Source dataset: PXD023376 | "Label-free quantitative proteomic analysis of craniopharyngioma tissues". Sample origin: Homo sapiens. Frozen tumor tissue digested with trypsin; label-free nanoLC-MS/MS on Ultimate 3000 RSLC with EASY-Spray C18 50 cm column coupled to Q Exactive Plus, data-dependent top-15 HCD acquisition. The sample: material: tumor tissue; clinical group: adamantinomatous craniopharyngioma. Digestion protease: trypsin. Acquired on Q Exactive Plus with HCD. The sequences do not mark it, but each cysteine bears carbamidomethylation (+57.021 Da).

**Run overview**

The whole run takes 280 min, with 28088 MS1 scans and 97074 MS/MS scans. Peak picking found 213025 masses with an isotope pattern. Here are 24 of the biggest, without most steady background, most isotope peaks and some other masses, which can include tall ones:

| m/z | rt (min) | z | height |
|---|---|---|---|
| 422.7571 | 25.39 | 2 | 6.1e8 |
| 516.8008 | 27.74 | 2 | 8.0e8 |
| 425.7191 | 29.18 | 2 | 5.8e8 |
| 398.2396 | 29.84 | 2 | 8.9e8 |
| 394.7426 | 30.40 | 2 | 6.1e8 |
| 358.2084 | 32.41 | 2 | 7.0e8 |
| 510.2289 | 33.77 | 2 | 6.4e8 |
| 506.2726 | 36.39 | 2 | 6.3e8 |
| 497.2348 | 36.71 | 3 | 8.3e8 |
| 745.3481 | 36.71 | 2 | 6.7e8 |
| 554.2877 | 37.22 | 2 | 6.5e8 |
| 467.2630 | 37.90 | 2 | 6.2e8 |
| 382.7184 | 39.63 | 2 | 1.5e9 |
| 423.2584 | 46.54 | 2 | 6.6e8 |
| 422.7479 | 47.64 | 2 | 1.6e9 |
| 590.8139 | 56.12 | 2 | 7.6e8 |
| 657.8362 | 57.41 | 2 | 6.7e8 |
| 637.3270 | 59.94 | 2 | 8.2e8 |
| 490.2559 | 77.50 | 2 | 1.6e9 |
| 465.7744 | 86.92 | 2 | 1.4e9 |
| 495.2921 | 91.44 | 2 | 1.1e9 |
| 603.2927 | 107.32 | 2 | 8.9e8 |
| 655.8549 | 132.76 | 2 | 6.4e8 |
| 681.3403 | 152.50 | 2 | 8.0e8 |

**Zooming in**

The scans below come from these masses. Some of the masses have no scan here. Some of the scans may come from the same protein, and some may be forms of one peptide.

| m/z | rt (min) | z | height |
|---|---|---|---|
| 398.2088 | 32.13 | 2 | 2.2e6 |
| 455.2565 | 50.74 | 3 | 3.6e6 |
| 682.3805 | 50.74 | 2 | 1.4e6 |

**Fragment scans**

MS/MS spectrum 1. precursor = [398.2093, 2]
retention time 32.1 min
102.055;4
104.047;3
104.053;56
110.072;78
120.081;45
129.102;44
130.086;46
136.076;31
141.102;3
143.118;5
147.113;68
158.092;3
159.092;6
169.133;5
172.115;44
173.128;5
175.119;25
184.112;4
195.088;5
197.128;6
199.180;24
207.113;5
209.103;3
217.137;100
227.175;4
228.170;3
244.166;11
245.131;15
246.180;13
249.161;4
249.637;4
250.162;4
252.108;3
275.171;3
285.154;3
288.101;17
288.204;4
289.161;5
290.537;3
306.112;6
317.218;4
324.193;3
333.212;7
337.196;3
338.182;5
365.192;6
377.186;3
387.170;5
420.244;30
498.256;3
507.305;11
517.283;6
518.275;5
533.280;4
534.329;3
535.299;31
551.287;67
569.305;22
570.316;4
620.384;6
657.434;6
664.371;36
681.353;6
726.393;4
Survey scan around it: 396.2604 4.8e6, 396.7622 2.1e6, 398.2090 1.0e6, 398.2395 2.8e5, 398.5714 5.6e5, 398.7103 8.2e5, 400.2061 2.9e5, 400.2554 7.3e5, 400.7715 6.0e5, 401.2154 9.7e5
Proposed sequence: MLMSSVK 99%
Fragment assignments: {"y1": 147.11, "y2": 246.18, "y3": 333.21, "y4": 420.24, "y5": 551.29, "y6": 664.37, "b2": 245.13, "y1-H2O": 129.10, "y1-NH3": 130.09, "y2-H2O": 228.17, "y5-H2O": 533.28, "a2": 217.14, "internal MSS-H2O": 288.10, "internal MSS": 306.11, "imm(M)": 104.05}

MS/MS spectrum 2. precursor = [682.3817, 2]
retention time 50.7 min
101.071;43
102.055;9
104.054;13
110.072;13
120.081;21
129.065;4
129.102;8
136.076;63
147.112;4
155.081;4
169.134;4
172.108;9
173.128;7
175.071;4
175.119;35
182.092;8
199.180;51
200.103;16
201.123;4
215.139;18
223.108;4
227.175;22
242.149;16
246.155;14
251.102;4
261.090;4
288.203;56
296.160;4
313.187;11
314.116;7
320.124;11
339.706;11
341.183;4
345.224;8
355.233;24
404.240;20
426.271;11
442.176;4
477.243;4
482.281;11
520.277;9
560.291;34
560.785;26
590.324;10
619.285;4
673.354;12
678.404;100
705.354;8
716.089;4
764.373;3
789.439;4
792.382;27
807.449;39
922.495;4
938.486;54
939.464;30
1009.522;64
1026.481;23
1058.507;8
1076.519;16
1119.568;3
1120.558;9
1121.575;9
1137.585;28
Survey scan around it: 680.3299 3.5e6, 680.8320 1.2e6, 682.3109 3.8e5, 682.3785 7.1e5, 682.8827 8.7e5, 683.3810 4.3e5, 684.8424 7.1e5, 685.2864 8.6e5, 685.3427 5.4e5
Proposed sequence: LLQAMEPVHVAR 99%
Fragment assignments: {"y1": 175.12, "y2": 246.16, "y3": 345.22, "y4": 482.28, "y6": 678.40, "y6++": 339.71, "y7": 807.45, "y8": 938.49, "y9": 1009.52, "y10": 1137.59, "b2": 227.18, "b3": 355.23, "b4": 426.27, "y7-H2O": 789.44, "y10-H2O": 1119.57, "y10-NH3": 1120.56, "y10-H2O++": 560.29, "y10-NH3++": 560.79, "a2": 199.18, "internal QA-CO": 172.11, "internal QA": 200.10, "internal LQ": 242.15, "internal ME": 261.09, "internal LQA": 313.19, "imm(Q)": 101.07, "imm(E)": 102.06, "imm(M)": 104.05, "imm(H)": 110.07}

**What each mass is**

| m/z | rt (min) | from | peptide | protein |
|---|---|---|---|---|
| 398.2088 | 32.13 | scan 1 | MLMSSVK | FAM3A |
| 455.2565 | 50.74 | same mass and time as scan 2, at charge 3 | LLQAMEPVHVAR | PSMD5 |
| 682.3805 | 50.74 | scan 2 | LLQAMEPVHVAR | PSMD5 |